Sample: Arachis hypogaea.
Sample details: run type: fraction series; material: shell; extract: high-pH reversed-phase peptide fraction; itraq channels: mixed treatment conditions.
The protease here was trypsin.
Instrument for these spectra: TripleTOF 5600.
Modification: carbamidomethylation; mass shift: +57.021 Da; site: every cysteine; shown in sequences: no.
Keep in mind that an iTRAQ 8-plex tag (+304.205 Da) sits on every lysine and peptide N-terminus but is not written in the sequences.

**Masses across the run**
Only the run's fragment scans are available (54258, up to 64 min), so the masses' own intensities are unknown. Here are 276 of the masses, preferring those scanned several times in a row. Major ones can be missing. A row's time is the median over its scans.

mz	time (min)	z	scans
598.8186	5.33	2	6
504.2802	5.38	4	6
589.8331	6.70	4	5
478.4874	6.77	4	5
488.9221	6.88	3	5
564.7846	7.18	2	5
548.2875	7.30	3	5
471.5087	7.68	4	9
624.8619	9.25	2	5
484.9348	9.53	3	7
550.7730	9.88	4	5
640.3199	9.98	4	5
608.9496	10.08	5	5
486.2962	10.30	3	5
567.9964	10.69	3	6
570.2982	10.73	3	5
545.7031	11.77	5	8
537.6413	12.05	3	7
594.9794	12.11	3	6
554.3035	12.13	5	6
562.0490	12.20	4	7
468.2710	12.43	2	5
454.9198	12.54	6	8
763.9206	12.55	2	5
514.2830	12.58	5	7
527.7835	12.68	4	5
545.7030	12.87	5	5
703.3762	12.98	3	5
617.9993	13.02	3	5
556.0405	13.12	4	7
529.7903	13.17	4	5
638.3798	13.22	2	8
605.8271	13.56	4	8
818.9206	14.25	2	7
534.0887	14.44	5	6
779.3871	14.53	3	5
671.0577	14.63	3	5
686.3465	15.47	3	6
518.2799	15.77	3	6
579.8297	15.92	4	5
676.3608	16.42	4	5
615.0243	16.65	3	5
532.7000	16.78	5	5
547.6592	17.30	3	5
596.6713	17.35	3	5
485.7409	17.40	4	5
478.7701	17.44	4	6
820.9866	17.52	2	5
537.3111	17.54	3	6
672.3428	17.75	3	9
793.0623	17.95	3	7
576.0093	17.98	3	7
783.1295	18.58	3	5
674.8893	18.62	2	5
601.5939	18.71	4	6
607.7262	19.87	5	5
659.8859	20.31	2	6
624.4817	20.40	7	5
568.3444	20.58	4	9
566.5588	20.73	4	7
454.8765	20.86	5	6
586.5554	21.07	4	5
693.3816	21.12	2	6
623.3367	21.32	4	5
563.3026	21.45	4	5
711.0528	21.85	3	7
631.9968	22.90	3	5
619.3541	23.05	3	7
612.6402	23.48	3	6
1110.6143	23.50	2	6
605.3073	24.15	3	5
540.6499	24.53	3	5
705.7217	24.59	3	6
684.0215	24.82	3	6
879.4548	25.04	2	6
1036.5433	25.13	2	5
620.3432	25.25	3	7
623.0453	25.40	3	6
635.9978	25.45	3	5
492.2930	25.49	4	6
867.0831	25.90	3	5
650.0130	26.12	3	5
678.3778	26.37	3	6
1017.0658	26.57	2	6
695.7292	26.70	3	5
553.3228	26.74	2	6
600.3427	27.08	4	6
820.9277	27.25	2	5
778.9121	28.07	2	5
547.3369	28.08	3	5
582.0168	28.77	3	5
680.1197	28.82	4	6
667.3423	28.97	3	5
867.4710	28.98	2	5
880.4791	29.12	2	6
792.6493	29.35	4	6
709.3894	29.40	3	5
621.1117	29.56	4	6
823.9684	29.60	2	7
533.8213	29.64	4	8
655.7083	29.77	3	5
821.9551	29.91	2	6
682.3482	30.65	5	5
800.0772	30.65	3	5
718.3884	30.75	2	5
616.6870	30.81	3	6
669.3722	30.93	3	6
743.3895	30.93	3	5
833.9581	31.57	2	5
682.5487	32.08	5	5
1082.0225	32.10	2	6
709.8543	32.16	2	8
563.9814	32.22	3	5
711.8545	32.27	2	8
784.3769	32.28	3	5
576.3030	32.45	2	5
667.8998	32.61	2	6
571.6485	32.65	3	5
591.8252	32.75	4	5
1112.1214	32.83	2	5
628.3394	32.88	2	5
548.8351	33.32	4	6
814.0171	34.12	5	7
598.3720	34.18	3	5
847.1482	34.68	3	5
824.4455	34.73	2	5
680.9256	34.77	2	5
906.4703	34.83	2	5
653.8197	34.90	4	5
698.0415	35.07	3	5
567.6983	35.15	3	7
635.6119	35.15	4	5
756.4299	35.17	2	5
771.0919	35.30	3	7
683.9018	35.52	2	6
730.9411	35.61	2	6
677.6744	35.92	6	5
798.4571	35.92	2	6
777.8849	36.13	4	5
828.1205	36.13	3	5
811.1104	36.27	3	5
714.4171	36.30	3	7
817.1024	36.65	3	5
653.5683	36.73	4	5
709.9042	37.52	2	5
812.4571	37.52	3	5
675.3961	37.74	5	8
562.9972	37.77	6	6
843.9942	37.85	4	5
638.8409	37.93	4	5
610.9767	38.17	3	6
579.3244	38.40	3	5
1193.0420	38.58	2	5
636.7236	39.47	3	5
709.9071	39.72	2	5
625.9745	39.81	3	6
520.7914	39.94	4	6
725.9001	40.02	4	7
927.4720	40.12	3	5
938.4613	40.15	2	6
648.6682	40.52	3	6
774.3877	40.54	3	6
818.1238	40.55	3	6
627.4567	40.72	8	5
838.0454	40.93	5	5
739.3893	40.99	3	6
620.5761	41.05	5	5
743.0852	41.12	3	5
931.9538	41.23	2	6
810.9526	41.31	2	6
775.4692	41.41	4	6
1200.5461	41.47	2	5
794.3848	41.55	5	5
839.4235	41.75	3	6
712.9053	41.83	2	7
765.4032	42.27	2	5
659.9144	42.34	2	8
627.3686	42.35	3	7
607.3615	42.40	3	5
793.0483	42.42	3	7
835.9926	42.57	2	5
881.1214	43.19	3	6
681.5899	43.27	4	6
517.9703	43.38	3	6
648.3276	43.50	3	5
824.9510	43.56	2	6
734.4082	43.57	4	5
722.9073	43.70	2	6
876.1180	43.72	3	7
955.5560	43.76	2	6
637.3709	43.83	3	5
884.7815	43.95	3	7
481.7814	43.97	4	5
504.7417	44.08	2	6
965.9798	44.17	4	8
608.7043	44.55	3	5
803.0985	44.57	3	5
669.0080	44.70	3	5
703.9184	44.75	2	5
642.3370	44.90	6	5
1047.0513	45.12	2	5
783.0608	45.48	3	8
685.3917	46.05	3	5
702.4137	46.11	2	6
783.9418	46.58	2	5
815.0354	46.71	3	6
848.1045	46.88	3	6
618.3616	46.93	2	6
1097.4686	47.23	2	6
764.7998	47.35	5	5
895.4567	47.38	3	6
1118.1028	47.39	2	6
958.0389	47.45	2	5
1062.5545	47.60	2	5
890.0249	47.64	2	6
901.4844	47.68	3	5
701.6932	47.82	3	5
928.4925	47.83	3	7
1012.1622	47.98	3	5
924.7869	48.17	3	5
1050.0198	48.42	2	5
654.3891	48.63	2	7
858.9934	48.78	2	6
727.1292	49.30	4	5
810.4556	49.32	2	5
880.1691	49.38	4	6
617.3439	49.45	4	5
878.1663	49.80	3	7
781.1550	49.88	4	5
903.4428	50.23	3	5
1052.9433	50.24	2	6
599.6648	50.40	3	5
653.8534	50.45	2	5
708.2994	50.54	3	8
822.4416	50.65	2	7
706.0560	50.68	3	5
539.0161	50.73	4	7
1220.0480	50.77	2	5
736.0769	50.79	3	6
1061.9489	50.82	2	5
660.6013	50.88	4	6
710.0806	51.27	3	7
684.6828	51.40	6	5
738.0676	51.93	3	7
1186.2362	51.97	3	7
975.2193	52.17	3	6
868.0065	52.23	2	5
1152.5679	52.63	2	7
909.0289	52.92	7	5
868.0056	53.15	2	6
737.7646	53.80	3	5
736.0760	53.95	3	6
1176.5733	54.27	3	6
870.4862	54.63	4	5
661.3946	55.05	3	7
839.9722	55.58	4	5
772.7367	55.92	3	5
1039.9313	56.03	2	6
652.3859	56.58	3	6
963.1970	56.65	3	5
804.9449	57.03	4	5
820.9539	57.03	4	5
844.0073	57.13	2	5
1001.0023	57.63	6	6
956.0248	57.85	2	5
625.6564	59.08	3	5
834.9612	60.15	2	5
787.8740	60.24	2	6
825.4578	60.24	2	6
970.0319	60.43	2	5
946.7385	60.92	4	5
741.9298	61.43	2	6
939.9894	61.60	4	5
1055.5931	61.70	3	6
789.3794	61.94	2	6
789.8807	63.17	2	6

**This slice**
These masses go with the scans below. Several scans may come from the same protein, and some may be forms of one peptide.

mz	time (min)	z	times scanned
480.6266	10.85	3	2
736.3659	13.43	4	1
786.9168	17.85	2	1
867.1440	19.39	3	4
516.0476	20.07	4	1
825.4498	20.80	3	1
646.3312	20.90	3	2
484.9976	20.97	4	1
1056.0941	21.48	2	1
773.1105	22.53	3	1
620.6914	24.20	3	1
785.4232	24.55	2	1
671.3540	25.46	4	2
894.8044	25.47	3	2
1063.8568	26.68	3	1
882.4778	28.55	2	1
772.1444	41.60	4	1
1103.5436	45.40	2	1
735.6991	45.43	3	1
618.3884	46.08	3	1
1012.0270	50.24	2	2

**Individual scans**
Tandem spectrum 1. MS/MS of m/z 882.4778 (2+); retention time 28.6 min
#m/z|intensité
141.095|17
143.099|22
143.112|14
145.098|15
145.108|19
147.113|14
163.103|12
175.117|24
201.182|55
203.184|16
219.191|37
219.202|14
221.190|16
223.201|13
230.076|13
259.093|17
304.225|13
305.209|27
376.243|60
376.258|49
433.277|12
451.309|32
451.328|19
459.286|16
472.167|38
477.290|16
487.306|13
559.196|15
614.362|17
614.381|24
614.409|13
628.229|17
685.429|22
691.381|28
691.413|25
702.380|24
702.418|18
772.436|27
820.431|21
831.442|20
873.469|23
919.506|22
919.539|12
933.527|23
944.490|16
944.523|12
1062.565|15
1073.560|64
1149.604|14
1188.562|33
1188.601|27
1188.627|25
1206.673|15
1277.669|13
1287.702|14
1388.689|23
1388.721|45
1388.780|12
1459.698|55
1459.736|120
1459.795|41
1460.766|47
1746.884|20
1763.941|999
Best candidate: ATVDEIESQLAQR
Est. probability: 0.99
Runners-up: none close
Protein: RNA helicase (Ahy_A06g027130, A0A445CMR5)
Peak identities:
175.117: y1
376.243: b1
459.286: b2-H2O
477.290: b2
487.306: y4
691.381: b4
702.380: y6
820.431: b5
831.442: y7
873.469: p-H2O^2
933.527: b6
944.523: y8
1062.565: b7
1073.560: y9
1149.604: b8
1188.601: y10
1277.669: b9
1388.689: y12
1763.941: p

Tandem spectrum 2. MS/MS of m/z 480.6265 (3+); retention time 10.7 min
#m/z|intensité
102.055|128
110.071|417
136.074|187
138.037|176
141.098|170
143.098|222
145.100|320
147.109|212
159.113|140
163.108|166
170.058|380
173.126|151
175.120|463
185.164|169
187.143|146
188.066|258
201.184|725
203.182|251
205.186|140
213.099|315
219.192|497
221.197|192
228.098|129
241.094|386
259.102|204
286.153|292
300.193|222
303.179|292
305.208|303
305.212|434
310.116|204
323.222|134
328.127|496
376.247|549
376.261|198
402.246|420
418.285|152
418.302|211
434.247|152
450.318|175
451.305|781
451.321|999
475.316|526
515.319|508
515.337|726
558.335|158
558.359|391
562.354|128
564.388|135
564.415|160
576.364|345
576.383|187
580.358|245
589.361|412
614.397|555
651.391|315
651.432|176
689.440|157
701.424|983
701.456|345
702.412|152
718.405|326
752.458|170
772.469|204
Best candidate: LGNEASIK
Est. probability: 0.90
Runners-up: none close
Protein: DUF642 domain-containing protein (Ahy_A06g030368, A0A445CVZ8)
Peak identities:
102.055: immonium E
305.212: intact tag
418.302: b1
451.321: y1
475.316: b2
589.361: b3
651.432: y3
718.405: b4

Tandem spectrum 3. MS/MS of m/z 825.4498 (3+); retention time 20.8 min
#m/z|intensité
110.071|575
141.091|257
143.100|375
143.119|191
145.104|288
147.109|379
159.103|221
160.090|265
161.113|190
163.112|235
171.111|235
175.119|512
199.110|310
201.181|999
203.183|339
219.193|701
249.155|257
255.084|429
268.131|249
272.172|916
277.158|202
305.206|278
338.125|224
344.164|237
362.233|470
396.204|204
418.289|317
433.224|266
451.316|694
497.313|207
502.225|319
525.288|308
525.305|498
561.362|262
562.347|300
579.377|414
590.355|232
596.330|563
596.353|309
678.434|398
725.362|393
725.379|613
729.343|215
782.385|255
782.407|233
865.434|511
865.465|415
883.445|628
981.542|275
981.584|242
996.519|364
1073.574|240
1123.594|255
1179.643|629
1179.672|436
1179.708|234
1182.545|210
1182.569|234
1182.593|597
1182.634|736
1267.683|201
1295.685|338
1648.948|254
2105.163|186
Best candidate: GYAEGTIEGIPTSTDVQK
Est. probability: 0.99
Runners-up: none close
Protein: Amino acid transporter transmembrane domain-containing protein (Ahy_B01g051971, A0A445ANC2)
Peak identities:
362.233: b1
451.316: y1
525.305: b2
561.362: y2-H2O
562.347: y2-NH3
579.377: y2
596.330: b3
678.434: y3
725.379: b4
782.407: b5
865.434: b6-H2O
883.445: b6
981.542: y6
996.519: b7
1179.643: y8
1182.593: b9
1267.683: a10
1295.685: b10

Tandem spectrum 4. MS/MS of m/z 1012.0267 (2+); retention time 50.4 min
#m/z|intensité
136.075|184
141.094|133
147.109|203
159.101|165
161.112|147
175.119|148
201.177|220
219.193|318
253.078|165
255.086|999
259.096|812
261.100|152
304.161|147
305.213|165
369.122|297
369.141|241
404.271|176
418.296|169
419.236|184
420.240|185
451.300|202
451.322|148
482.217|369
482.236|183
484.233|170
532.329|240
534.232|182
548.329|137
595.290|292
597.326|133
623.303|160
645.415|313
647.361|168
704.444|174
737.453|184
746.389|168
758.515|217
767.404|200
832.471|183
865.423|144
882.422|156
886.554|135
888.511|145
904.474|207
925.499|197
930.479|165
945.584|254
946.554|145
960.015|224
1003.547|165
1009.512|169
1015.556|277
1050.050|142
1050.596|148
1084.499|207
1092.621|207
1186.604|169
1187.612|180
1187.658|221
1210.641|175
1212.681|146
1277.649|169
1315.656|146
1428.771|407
Best candidate: not identified

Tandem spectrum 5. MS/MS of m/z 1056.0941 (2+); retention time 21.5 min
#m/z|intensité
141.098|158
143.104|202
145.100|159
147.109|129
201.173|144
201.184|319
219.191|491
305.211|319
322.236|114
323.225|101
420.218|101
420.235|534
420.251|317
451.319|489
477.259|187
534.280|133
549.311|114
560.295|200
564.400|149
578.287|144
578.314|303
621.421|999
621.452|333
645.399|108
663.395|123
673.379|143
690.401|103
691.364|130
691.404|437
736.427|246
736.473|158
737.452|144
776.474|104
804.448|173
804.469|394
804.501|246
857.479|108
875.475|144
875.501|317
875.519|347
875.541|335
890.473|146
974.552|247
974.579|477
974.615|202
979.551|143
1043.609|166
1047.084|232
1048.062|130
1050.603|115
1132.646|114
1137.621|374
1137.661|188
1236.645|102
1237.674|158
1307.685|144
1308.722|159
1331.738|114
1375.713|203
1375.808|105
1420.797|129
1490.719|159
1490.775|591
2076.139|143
Best candidate: DGTLLAVSANEN[+0.9840]GIK
Est. probability: 0.99
Runners-up: none close
Protein: CTLH domain-containing protein (Ahy_A09g046666, A0A445BQL9)
Peak identities:
305.211: intact tag
420.235: b1
451.319: y1
477.259: b2
560.295: b3-H2O
564.400: y2
578.314: b3
621.421: y3
663.395: a4
673.379: b4-H2O
691.404: b4
776.474: a5
804.469: b5
875.519: b6
974.579: b7
979.551: y6
1043.609: b8-H2O
1047.084: p-H2O^2
1132.646: b9
1137.621: y8
1307.685: y10
1375.713: b11
1420.797: y11
1490.775: b12

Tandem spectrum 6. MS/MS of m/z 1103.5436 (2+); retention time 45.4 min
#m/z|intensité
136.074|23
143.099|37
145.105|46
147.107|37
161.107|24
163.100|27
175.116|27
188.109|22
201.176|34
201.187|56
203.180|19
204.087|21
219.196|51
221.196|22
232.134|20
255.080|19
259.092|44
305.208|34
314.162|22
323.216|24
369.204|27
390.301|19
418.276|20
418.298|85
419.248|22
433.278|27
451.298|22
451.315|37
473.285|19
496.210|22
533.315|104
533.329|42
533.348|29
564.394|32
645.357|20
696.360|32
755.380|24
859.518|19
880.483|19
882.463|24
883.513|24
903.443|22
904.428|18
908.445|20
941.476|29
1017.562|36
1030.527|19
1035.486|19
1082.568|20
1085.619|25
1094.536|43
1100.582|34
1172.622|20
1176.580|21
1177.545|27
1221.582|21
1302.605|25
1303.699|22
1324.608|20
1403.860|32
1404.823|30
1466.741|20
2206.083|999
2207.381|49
Best candidate: IDYGEFAAMMQGN[+0.9840]AGIGR
Est. probability: 0.30
Runners-up: IDYGEFAAMMQGNAGIGR as its M+1 isotope, 0.30; IDYGEFAAMMQ[+0.9840]GNAGIGR, 0.20
The extra dalton could be deamidation or an isotope peak.
Protein: non-specific serine/threonine protein kinase (Ahy_A03g010110, A0A445DL71), if the peptide is right
Peak identities, assuming the first:
136.074: immonium Y
175.116: y1
390.301: a1
418.298: b1
473.285: y5
533.329: b2
882.463: b5
904.428: y9
1035.486: y10
1082.568: b7-H2O
1094.536: p-H2O^2
1177.545: y12
1324.608: y13

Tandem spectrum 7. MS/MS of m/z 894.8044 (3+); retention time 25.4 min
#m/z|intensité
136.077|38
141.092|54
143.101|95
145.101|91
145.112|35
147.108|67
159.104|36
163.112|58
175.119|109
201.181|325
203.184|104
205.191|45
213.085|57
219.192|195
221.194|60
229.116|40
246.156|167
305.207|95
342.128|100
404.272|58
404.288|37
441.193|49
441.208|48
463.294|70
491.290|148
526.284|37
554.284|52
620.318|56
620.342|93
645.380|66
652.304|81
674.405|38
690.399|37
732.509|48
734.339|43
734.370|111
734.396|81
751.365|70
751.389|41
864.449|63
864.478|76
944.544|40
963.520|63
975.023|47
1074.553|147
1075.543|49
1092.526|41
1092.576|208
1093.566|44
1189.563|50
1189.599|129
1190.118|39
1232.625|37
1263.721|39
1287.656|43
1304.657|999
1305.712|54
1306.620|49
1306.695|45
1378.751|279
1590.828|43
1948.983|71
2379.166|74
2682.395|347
Best candidate: WENPKDPDEVLVNYEAR
Est. probability: 0.99
Runners-up: none close
Protein: peptidylprolyl isomerase (Ahy_A09g045817, A0A445BN90)
Peak identities:
136.077: immonium Y
175.119: y1
213.085: DP internal
229.116: EV internal
246.156: y2
342.128: PDE internal
441.193: PDEV internal
463.294: a1
491.290: b1
620.342: b2
645.380: PKD internal
652.304: y5
734.339: y6-NH3
734.370: b3
751.365: y6
864.449: y7
963.520: y8
975.023: y14^2
1074.553: y9-H2O
1075.543: y9-NH3
1092.576: y9
1189.599: y10-H2O
1263.721: b5
1304.657: y11
1378.751: b6
1590.828: b8
2682.395: p

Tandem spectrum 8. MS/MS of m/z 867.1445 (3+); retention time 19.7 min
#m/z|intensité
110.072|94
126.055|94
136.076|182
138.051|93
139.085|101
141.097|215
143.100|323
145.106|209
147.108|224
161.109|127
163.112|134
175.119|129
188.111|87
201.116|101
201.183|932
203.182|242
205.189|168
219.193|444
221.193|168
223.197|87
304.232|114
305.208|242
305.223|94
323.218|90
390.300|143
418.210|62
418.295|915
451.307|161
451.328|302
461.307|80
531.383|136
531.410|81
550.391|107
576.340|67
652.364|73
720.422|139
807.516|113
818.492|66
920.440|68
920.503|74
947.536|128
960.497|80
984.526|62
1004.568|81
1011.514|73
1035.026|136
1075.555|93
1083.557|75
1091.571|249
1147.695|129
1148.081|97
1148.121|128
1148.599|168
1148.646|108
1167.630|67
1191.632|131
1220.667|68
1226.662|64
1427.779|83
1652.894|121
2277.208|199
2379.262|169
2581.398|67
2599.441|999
Best candidate: ILTEGEGYERPNEGSIVK
Est. probability: 0.90
Runners-up: none close
Protein: peptidylprolyl isomerase (Ahy_A09g045817, A0A445BN90)
Peak identities:
136.076: immonium Y
390.300: a1
418.295: b1
531.383: b2
550.391: y2
807.516: y5
818.492: b5
947.536: b6
1004.568: b7
1035.026: y16^2
1091.571: y17^2
1167.630: b8
1652.894: y12

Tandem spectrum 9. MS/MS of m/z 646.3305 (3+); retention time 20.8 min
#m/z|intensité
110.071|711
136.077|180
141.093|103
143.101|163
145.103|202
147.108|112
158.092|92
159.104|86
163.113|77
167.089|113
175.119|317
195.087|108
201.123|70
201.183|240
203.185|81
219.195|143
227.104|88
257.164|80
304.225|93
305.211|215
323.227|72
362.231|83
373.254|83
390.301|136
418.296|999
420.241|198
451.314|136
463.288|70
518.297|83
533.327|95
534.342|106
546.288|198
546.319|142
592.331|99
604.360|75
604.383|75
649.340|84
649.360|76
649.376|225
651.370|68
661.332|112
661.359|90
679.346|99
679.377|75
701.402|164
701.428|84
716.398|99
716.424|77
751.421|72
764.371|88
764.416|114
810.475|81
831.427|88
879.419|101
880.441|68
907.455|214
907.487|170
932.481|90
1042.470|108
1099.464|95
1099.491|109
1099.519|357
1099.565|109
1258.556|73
Best candidate: LPEGHGYDDFEVVR
Est. probability: 0.99
Runners-up: none close
Protein: Aminotransferase class I/classII large domain-containing protein (Ahy_B09g094760, A0A444XCE4)
Peak identities:
110.071: immonium H
136.077: immonium Y
158.092: y1-NH3
175.119: y1
257.164: y2-NH3
305.211: intact tag
373.254: y3
390.301: a1
418.296: b1
649.360: y5
701.402: b4
879.419: y7
1042.470: y8
1099.519: y9

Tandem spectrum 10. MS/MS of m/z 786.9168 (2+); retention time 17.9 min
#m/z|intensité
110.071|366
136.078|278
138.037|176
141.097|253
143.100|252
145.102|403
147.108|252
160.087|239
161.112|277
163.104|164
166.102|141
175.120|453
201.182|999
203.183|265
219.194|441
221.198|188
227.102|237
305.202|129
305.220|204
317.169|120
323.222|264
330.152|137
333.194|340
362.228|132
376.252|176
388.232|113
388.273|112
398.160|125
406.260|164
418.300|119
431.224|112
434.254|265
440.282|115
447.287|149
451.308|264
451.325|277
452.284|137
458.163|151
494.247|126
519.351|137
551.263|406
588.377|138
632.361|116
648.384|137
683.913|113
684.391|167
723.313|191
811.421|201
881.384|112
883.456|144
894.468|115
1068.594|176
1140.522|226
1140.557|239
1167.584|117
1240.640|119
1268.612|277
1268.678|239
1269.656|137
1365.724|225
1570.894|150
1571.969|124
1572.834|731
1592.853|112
Best candidate: TLENSLYDASR
Est. probability: 0.90
Runners-up: none close
Protein: CTLH domain-containing protein (Ahy_A09g046666, A0A445BQL9)
Peak identities:
136.078: immonium Y
175.120: y1
333.194: y3
406.260: b1
519.351: b2
648.384: b3
1167.584: y10
1240.640: b8

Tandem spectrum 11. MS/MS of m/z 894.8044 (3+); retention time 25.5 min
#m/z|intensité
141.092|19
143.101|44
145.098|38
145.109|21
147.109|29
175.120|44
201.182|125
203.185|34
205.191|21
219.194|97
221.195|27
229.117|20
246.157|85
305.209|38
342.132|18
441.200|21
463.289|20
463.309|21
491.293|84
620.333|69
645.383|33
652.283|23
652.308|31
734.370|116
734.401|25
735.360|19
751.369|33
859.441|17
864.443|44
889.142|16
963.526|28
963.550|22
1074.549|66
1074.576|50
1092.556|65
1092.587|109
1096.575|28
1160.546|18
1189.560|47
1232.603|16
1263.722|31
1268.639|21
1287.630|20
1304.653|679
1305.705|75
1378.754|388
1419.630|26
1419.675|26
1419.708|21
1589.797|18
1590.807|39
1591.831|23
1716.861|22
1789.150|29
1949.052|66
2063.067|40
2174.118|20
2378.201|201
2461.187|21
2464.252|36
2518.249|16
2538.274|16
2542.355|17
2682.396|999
The same precursor as scan 7 and at about the same time. The peaks in common include that scan's y1, y2, y5, y6, y7, y8, y9 and y11.
Best candidate: WENPKDPDEVLVNYEAR
Est. probability: 0.99
Runners-up: none close
Protein: peptidylprolyl isomerase (Ahy_A09g045817, A0A445BN90)
Peak identities:
175.120: y1
229.117: EV internal
246.157: y2
342.132: PDE internal
441.200: PDEV internal
463.289: a1
491.293: b1
620.333: b2
645.383: PKD internal
652.308: y5
734.370: b3
751.369: y6
864.443: y7
889.142: p-NH3^3
963.526: y8
1074.549: y9-H2O
1092.556: y9
1096.575: y16^2
1263.722: b5
1287.630: y11-NH3
1304.653: y11
1378.754: b6
1419.675: y12
1590.807: b8
1949.052: y14
2063.067: y15
2174.118: y16-H2O
2682.396: p

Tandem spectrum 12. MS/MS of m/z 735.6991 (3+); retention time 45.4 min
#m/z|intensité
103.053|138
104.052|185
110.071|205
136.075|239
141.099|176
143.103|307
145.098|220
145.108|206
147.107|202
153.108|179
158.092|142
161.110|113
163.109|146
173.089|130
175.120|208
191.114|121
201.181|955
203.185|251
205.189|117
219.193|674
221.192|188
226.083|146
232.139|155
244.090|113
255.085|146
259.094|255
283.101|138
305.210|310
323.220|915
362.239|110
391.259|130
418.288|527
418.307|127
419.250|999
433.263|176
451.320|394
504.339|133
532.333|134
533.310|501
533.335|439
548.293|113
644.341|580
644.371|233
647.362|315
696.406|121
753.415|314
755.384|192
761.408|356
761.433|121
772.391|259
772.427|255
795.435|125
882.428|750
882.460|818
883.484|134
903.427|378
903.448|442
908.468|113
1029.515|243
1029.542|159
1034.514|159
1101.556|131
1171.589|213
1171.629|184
Best candidate: IDYGEFAAMMQGNAGIGR
Est. probability: 0.99
Runners-up: none close
Protein: non-specific serine/threonine protein kinase (Ahy_A03g010110, A0A445DL71)
Peak identities:
104.052: immonium M
136.075: immonium Y
158.092: y1-NH3
175.120: y1
232.139: y2
305.210: intact tag
644.341: y7
753.415: b4
755.384: y8-NH3
772.391: y8
882.460: b5
903.448: y9
1029.515: b6
1171.589: b8

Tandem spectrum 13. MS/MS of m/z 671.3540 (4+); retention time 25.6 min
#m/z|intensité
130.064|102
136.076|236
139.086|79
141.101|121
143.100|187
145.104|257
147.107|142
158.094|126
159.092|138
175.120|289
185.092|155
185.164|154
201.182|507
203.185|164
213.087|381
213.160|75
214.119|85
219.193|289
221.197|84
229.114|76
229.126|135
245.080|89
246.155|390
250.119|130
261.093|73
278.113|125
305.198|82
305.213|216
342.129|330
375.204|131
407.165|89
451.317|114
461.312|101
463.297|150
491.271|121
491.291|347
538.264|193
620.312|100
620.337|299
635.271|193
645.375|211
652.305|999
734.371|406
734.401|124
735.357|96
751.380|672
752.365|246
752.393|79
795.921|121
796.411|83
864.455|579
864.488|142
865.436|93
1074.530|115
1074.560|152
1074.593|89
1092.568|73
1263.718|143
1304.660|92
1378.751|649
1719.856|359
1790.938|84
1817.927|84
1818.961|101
The same neutral mass as scan 7, at another charge and at about the same time. The peaks in common include that scan's b6, y1, y2, y5, y6, y7, y9 and y11.
Best candidate: WENPKDPDEVLVNYEAR
Est. probability: 0.99
Runners-up: none close
Protein: peptidylprolyl isomerase (Ahy_A09g045817, A0A445BN90)
Peak identities:
136.076: immonium Y
158.094: y1-NH3
159.092: immonium W
175.120: y1
185.092: DP-CO internal
185.164: VL-CO internal
213.087: DP internal
213.160: VL internal
214.119: VN internal
229.126: y2-NH3
246.155: y2
250.119: NY-CO internal
278.113: NY internal
305.213: intact tag
342.129: PDE internal
375.204: y3
463.297: a1
491.291: b1
538.264: y4
620.337: b2
635.271: y5-NH3
652.305: y5
734.371: b3
751.380: y6
795.921: b8^2
864.455: y7
1074.560: y9-H2O
1092.568: y9
1263.718: b5
1304.660: y11
1378.751: b6
1719.856: b9
1818.961: b10

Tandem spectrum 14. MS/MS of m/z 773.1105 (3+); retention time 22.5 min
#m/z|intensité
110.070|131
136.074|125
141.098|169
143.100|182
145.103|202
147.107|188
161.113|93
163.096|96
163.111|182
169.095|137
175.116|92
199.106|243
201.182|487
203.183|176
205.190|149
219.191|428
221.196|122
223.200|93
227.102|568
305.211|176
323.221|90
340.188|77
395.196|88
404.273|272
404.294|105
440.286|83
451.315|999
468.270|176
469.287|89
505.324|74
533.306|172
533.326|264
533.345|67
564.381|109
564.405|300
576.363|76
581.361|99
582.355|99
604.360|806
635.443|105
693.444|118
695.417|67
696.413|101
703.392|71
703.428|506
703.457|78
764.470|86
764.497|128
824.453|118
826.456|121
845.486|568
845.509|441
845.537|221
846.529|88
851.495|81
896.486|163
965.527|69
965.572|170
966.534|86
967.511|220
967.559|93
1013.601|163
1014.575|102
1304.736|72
Best candidate: VEAVAAPAPEINSAEIK
Est. probability: 0.99
Runners-up: none close
Protein: Rhodanese domain-containing protein (Ahy_A06g027654, A0A445CPC8)
Peak identities:
305.211: intact tag
340.188: PEI internal
395.196: PAPE internal
404.273: b1
451.315: y1
505.324: a2
533.326: b2
564.405: y2
576.363: a3
604.360: b3
693.444: y3
703.428: b4
764.470: y4
845.509: b6
965.572: y6
1013.601: b8
1304.736: y9

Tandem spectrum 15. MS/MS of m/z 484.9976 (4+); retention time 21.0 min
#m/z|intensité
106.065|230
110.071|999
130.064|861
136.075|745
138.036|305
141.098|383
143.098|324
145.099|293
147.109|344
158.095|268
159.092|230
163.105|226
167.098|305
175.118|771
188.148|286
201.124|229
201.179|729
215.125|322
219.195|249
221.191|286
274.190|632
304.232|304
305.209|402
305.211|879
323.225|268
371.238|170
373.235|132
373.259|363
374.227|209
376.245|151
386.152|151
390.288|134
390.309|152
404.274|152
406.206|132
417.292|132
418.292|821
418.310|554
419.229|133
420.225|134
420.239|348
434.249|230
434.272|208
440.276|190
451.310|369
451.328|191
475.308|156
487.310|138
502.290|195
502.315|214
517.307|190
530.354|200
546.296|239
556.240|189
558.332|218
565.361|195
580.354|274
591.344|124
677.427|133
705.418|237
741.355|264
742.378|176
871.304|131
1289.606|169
The same neutral mass as scan 9, in a different charge state and at about the same time. The peaks in common include scan 9's b1, y1 and y3.
Best candidate: LPEGHGYDDFEVVR
Est. probability: 0.90
Runners-up: none close
Protein: Aminotransferase class I/classII large domain-containing protein (Ahy_B09g094760, A0A444XCE4)
Peak identities:
110.071: immonium H
136.075: immonium Y
158.095: y1-NH3
175.118: y1
274.190: y2
305.211: intact tag
373.259: y3
390.309: a1
418.292: b1
502.290: y4

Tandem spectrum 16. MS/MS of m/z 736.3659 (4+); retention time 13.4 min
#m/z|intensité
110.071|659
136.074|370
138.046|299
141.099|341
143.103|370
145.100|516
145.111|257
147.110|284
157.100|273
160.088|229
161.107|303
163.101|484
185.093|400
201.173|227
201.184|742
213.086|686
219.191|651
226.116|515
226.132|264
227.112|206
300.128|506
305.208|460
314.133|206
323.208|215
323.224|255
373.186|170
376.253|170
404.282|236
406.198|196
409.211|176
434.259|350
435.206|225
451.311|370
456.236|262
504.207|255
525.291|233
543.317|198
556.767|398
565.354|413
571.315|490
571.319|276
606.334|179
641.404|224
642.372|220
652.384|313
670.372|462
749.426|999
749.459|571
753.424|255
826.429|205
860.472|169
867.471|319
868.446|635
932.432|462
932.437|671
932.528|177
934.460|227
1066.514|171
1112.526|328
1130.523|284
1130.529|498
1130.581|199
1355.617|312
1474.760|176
Best candidate: EHVM[+15.9949]DPTPQFTSPDYQPSNK
Est. probability: 0.99
Runners-up: none close
Protein: Glucose and ribitol dehydrogenase (Ahy_A06g027410, A0A445CNJ4)
Peak identities:
110.071: immonium H
136.074: immonium Y
305.208: intact tag
314.133: DPT internal
373.186: PQF internal
409.211: b4^2
434.259: b1
451.311: y1
504.207: PDYQ internal
543.317: a2
556.767: b7-H2O^2
565.354: y2
571.315: b2
642.372: a3
652.384: y3
670.372: b3
749.459: y4
860.472: y5-NH3
932.437: b5
1112.526: b7-H2O
1130.529: b7
1355.617: b9

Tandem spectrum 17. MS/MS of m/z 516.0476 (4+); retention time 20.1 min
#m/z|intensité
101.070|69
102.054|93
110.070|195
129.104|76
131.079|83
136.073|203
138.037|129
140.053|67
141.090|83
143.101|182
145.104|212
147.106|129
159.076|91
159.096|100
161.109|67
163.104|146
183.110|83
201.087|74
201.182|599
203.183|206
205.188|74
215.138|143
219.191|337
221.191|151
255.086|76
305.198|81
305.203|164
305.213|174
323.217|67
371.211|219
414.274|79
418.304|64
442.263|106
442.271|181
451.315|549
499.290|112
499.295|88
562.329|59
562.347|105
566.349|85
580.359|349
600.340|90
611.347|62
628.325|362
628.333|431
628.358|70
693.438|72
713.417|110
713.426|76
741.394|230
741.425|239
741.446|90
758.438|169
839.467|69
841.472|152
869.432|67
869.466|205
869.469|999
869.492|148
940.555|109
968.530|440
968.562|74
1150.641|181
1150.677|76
Best candidate: HGEIQVLSAEIEK
Est. probability: 0.99
Runners-up: none close
Protein: Flavin-containing monooxygenase (Ahy_B06g080483, A0A444YI42)
Peak identities:
101.070: immonium Q
102.054: immonium E
110.070: immonium H
305.213: intact tag
371.211: b4^2
414.274: a1
442.271: b1
451.315: y1
499.295: b2
562.347: y2-H2O
580.359: y2
600.340: a3
611.347: b9-H2O^2
628.333: b3
693.438: y3
713.426: a4
741.425: b4
869.469: b5
968.562: b6
1150.641: b8-H2O

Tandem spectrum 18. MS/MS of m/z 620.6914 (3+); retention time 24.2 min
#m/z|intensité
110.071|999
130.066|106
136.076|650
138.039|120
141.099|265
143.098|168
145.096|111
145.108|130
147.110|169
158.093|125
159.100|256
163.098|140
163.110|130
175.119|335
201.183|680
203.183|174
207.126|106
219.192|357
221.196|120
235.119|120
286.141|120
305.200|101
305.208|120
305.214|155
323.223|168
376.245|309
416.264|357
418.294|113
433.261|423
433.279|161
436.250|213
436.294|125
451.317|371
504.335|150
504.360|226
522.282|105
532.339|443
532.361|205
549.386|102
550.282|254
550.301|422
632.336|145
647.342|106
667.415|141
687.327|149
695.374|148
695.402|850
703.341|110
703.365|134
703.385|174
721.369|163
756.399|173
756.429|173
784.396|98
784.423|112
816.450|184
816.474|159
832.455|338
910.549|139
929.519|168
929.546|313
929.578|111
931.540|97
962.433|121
Best candidate: AGVYHVLIATDVAAR
Est. probability: 0.99
Runners-up: none close
Protein: RNA helicase (Ahy_A06g027130, A0A445CMR5)
Peak identities:
110.071: immonium H
136.076: immonium Y
158.093: y1-NH3
159.100: y3^2
175.119: y1
286.141: DVA internal
305.214: intact tag
376.245: b1
416.264: y4
433.279: b2
532.339: b3
632.336: y6
695.402: b4
703.365: y7
816.450: y8
832.455: b5
929.546: y9
931.540: b6

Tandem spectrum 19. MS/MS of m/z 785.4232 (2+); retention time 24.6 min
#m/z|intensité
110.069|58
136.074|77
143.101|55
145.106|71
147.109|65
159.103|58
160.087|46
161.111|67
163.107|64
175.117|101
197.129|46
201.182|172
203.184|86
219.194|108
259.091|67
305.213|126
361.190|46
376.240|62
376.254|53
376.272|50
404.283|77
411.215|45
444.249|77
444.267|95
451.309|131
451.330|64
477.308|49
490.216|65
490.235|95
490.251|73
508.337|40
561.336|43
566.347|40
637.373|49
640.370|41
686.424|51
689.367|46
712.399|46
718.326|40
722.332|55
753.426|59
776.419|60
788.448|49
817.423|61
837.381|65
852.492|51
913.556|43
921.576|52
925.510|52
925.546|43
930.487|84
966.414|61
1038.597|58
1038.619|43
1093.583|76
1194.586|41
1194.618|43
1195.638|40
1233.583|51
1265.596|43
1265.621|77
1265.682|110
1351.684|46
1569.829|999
Best candidate: ATYLVLDEADR
Est. probability: 0.90
Runners-up: none close
Protein: RNA helicase (Ahy_A06g027130, A0A445CMR5)
Peak identities:
136.074: immonium Y
175.117: y1
376.254: b1
490.216: y4
640.370: b3
718.326: y6
753.426: b4
776.419: p-H2O^2
852.492: b5
930.487: y8
1194.586: y10
1569.829: p

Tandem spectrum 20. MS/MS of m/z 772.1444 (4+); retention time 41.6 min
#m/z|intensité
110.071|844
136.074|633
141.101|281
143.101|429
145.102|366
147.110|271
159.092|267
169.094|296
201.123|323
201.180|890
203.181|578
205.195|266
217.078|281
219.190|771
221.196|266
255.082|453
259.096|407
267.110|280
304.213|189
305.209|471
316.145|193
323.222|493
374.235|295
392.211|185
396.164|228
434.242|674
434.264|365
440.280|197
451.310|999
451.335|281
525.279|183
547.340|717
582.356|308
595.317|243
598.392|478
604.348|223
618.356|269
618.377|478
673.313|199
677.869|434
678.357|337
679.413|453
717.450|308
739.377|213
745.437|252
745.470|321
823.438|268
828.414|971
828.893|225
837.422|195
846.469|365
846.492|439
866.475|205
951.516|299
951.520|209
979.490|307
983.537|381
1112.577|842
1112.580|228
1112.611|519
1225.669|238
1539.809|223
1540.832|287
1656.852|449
Best candidate: EIAVEHEIEWDPAASETEFFK
Est. probability: 0.99
Runners-up: none close
Protein: IST1-like protein (Ahy_A05g021762, A0A445CYC5)
Peak identities:
110.071: immonium H
159.092: immonium W
451.310: y1
547.340: b2
598.392: y2
618.377: b3
677.869: b9^2
717.450: b4
745.470: y3
828.414: b11^2
846.492: b5
983.537: b6
1112.580: b7
1225.669: b8

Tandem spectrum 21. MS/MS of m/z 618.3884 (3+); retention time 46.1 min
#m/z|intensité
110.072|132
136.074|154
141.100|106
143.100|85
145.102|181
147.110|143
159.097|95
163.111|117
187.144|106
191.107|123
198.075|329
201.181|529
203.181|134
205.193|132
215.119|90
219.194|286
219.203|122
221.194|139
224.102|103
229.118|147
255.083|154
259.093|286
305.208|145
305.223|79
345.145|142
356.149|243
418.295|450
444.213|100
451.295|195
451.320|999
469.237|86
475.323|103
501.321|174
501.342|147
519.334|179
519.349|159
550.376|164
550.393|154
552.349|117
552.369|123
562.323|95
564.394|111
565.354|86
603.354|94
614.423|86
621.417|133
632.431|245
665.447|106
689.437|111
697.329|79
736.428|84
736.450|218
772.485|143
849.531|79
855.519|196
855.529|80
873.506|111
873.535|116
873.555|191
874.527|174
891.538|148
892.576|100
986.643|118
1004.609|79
Best candidate: ITIGTTILDAVK
Est. probability: 0.99
Runners-up: none close
Protein: Uncharacterized protein (Ahy_B01g051872, A0A445AN76)
Peak identities:
418.295: b1
451.320: y1
501.342: b2-H2O
519.349: b2
550.393: y2
614.423: b3-H2O
621.417: y3
632.431: b3
689.437: b4
736.450: y4
772.485: b5-H2O
849.531: y5
873.535: b6-H2O
891.538: b6

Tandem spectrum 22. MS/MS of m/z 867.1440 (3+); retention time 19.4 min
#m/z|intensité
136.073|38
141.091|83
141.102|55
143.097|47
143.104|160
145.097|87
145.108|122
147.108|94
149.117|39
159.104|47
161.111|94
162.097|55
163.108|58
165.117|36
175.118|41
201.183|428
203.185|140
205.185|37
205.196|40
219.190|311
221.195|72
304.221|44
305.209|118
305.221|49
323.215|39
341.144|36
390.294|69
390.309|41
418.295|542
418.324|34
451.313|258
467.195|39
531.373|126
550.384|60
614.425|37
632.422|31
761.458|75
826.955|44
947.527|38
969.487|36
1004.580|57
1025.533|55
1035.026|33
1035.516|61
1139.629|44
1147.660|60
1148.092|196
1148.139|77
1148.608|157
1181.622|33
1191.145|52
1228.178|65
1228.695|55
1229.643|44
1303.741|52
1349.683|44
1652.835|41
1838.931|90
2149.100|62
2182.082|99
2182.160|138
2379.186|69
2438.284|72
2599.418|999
Same precursor as scan 8 and at about the same time. The peaks in common include scan 8's b1, b2, b6, y2 and y16^2.
Best candidate: ILTEGEGYERPNEGSIVK
Est. probability: 0.99
Runners-up: none close
Protein: peptidylprolyl isomerase (Ahy_A09g045817, A0A445BN90)
Peak identities:
136.073: immonium Y
305.209: intact tag
341.144: PNE internal
390.309: a1
418.295: b1
451.313: y1
531.373: b2
550.384: y2
614.425: b3-H2O
632.422: b3
761.458: b4
826.955: y12^2
947.527: b6
1025.533: b16^2
1035.026: y16^2
1147.660: y8
1303.741: y9
1838.931: y14
2149.100: b17
2182.160: y17
2599.418: p

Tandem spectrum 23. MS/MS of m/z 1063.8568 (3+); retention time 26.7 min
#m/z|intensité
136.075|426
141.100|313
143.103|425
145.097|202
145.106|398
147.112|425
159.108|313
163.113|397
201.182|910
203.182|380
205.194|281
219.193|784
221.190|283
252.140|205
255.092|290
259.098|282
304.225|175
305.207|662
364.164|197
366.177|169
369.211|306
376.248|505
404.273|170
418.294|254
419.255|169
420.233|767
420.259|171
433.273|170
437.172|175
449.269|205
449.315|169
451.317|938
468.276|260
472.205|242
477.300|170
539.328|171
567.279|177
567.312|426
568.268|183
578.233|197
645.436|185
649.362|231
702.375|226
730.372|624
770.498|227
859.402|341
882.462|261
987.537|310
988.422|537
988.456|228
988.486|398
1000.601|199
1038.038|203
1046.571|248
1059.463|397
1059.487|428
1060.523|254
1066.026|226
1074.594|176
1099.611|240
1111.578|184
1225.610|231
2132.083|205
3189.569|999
Best candidate: DFYEEAPSISGMSEQDVTEYRK
Est. probability: 0.90
Runners-up: none close
Protein: RNA helicase (Ahy_A06g027130, A0A445CMR5)
Peak identities:
136.075: immonium Y
369.211: APSI internal
420.233: b1
451.317: y1
472.205: EQDV internal
567.312: b2
702.375: a3
730.372: b3
770.498: y3
859.402: b4
988.456: b5
1059.487: b6
1066.026: y16^2

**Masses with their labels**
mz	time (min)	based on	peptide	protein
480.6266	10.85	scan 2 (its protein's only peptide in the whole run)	LGNEASIK	DUF642 domain-containing protein (A0A445CVZ8) (rests on one peptide)
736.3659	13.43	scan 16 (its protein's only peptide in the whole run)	EHVM[+15.9949]DPTPQFTSPDYQPSNK	Glucose and ribitol dehydrogenase (A0A445CNJ4) (rests on one peptide)
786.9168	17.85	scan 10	TLENSLYDASR	CTLH domain-containing protein (A0A445BQL9)
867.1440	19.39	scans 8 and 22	ILTEGEGYERPNEGSIVK	peptidylprolyl isomerase (A0A445BN90)
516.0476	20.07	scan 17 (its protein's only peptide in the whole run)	HGEIQVLSAEIEK	Flavin-containing monooxygenase (A0A444YI42) (rests on one peptide)
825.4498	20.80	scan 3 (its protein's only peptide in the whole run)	GYAEGTIEGIPTSTDVQK	Amino acid transporter transmembrane domain-containing protein (A0A445ANC2) (rests on one peptide)
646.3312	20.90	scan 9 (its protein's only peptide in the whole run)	LPEGHGYDDFEVVR	Aminotransferase class I/classII large domain-containing protein (A0A444XCE4) (rests on one peptide)
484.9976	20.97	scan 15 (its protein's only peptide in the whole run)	LPEGHGYDDFEVVR	Aminotransferase class I/classII large domain-containing protein (A0A444XCE4) (rests on one peptide)
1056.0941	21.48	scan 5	DGTLLAVSANEN[+0.9840]GIK	CTLH domain-containing protein (A0A445BQL9)
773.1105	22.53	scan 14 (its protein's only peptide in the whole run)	VEAVAAPAPEINSAEIK	Rhodanese domain-containing protein (A0A445CPC8) (rests on one peptide)
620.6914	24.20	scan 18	AGVYHVLIATDVAAR	RNA helicase (A0A445CMR5)
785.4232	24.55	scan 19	ATYLVLDEADR	RNA helicase (A0A445CMR5)
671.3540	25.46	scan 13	WENPKDPDEVLVNYEAR	peptidylprolyl isomerase (A0A445BN90)
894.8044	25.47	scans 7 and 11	WENPKDPDEVLVNYEAR	peptidylprolyl isomerase (A0A445BN90)
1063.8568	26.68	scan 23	DFYEEAPSISGMSEQDVTEYRK	RNA helicase (A0A445CMR5)
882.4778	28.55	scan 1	ATVDEIESQLAQR	RNA helicase (A0A445CMR5)
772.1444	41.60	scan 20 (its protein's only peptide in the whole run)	EIAVEHEIEWDPAASETEFFK	IST1-like protein (A0A445CYC5) (rests on one peptide)
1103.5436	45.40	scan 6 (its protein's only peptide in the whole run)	IDYGEFAAMMQGN[+0.9840]AGIGR (only a guess)	non-specific serine/threonine protein kinase (A0A445DL71), if the peptide is right (rests on one peptide)
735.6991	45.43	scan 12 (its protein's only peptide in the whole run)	IDYGEFAAMMQGNAGIGR	non-specific serine/threonine protein kinase (A0A445DL71) (rests on one peptide)
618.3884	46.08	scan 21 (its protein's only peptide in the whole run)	ITIGTTILDAVK	Uncharacterized protein (A0A445AN76) (rests on one peptide)
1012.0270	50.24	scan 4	no label	-

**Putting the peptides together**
- Scans 1, 18, 19 and 23: 4 peptides of RNA helicase (Ahy_A06g027130, A0A445CMR5). These scans cover residues 195-216, 380-390, 488-500 and 525-539 of its 780 residues.
- Scans 5 and 10: 2 peptides of CTLH domain-containing protein (Ahy_A09g046666, A0A445BQL9). These scans cover residues 655-669 and 682-692 of its 1138 residues.
- Scans 7, 8, 11, 13 and 22: 2 peptides of peptidylprolyl isomerase (Ahy_A09g045817, A0A445BN90). These scans cover residues 174-190 and 284-301 of its 575 residues.